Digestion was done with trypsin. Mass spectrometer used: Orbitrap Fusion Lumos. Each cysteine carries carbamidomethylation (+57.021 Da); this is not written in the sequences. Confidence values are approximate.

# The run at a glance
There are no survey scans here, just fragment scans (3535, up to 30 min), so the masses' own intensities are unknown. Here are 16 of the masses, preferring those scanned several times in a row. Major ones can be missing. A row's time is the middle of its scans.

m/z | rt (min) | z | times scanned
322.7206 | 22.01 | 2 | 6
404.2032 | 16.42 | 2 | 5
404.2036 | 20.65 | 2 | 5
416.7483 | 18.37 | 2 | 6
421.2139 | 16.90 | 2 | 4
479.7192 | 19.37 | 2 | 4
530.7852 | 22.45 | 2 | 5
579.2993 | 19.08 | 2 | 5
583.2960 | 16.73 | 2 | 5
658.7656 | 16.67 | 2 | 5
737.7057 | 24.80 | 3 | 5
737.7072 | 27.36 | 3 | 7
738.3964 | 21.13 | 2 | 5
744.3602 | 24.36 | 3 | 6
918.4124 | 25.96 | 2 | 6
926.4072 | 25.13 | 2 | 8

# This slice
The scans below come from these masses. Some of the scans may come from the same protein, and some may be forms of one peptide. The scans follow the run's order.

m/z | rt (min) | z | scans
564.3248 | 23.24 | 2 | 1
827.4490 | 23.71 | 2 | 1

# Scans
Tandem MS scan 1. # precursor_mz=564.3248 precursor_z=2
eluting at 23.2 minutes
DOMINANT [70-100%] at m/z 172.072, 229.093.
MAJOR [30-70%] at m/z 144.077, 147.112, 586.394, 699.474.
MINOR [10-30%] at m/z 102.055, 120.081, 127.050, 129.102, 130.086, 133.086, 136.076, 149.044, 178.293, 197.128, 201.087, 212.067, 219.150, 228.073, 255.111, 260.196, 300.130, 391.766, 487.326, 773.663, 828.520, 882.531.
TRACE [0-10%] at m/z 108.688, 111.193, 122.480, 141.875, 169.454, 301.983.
Assignment: NGGAEIVNLLK (confident)
Ions assigned: 172.072 is b2, 229.093 is b3, 144.077 is a2, 586.394 is y5, 147.112 is y1, 699.474 is y6, 260.196 is y2, 300.130 is b4, 487.326 is y4, 828.520 is y7, 201.087 is internal AE, 212.067 is b3-NH3, 102.055 is immonium E, 130.086 is y1-NH3, 882.531 is y8-NH3, 129.102 is y1-H2O

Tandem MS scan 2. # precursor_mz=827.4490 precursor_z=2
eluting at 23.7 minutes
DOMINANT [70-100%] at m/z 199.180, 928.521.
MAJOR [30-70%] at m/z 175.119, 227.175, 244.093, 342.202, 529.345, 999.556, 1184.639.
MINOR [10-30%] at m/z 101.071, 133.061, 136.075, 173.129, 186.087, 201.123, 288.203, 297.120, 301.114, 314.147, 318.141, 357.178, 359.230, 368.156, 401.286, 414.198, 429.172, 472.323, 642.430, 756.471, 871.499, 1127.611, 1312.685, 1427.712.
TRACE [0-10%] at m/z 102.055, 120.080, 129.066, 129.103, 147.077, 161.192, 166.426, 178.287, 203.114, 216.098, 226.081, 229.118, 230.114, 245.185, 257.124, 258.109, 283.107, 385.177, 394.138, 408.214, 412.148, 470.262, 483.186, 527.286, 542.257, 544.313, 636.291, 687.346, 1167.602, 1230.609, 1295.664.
Assignment: LLDQGQAGDNIGALLR (confident)
Ions assigned: 199.180 is a2, 928.521 is y9, 999.556 is y10, 227.175 is b2, 529.345 is y5, 244.093 is internal DQ, 1184.639 is y12, 175.119 is y1, 342.202 is b3, 756.471 is y7, 288.203 is y2, 401.286 is y3, 201.123 is internal LD-CO, 301.114 is internal DQG, 1427.712 is y14, 186.087 is internal QG, 101.071 is immonium Q, 1127.611 is y11, 871.499 is y8, 472.323 is y4, 642.430 is y6, 429.172 is internal DQGQ, 414.198 is internal LDQG, 1312.685 is y13, 357.178 is internal LDQ, 314.147 is internal QGQ, 1167.602 is y12-NH3, 1295.664 is y13-NH3, 470.262 is b4, 527.286 is b5, 257.124 is internal GQA, 216.098 is internal DQ-CO, 229.118 is internal LD, 129.066 is internal AG

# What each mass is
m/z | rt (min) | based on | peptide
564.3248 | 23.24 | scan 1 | NGGAEIVNLLK
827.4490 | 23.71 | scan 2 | LLDQGQAGDNIGALLR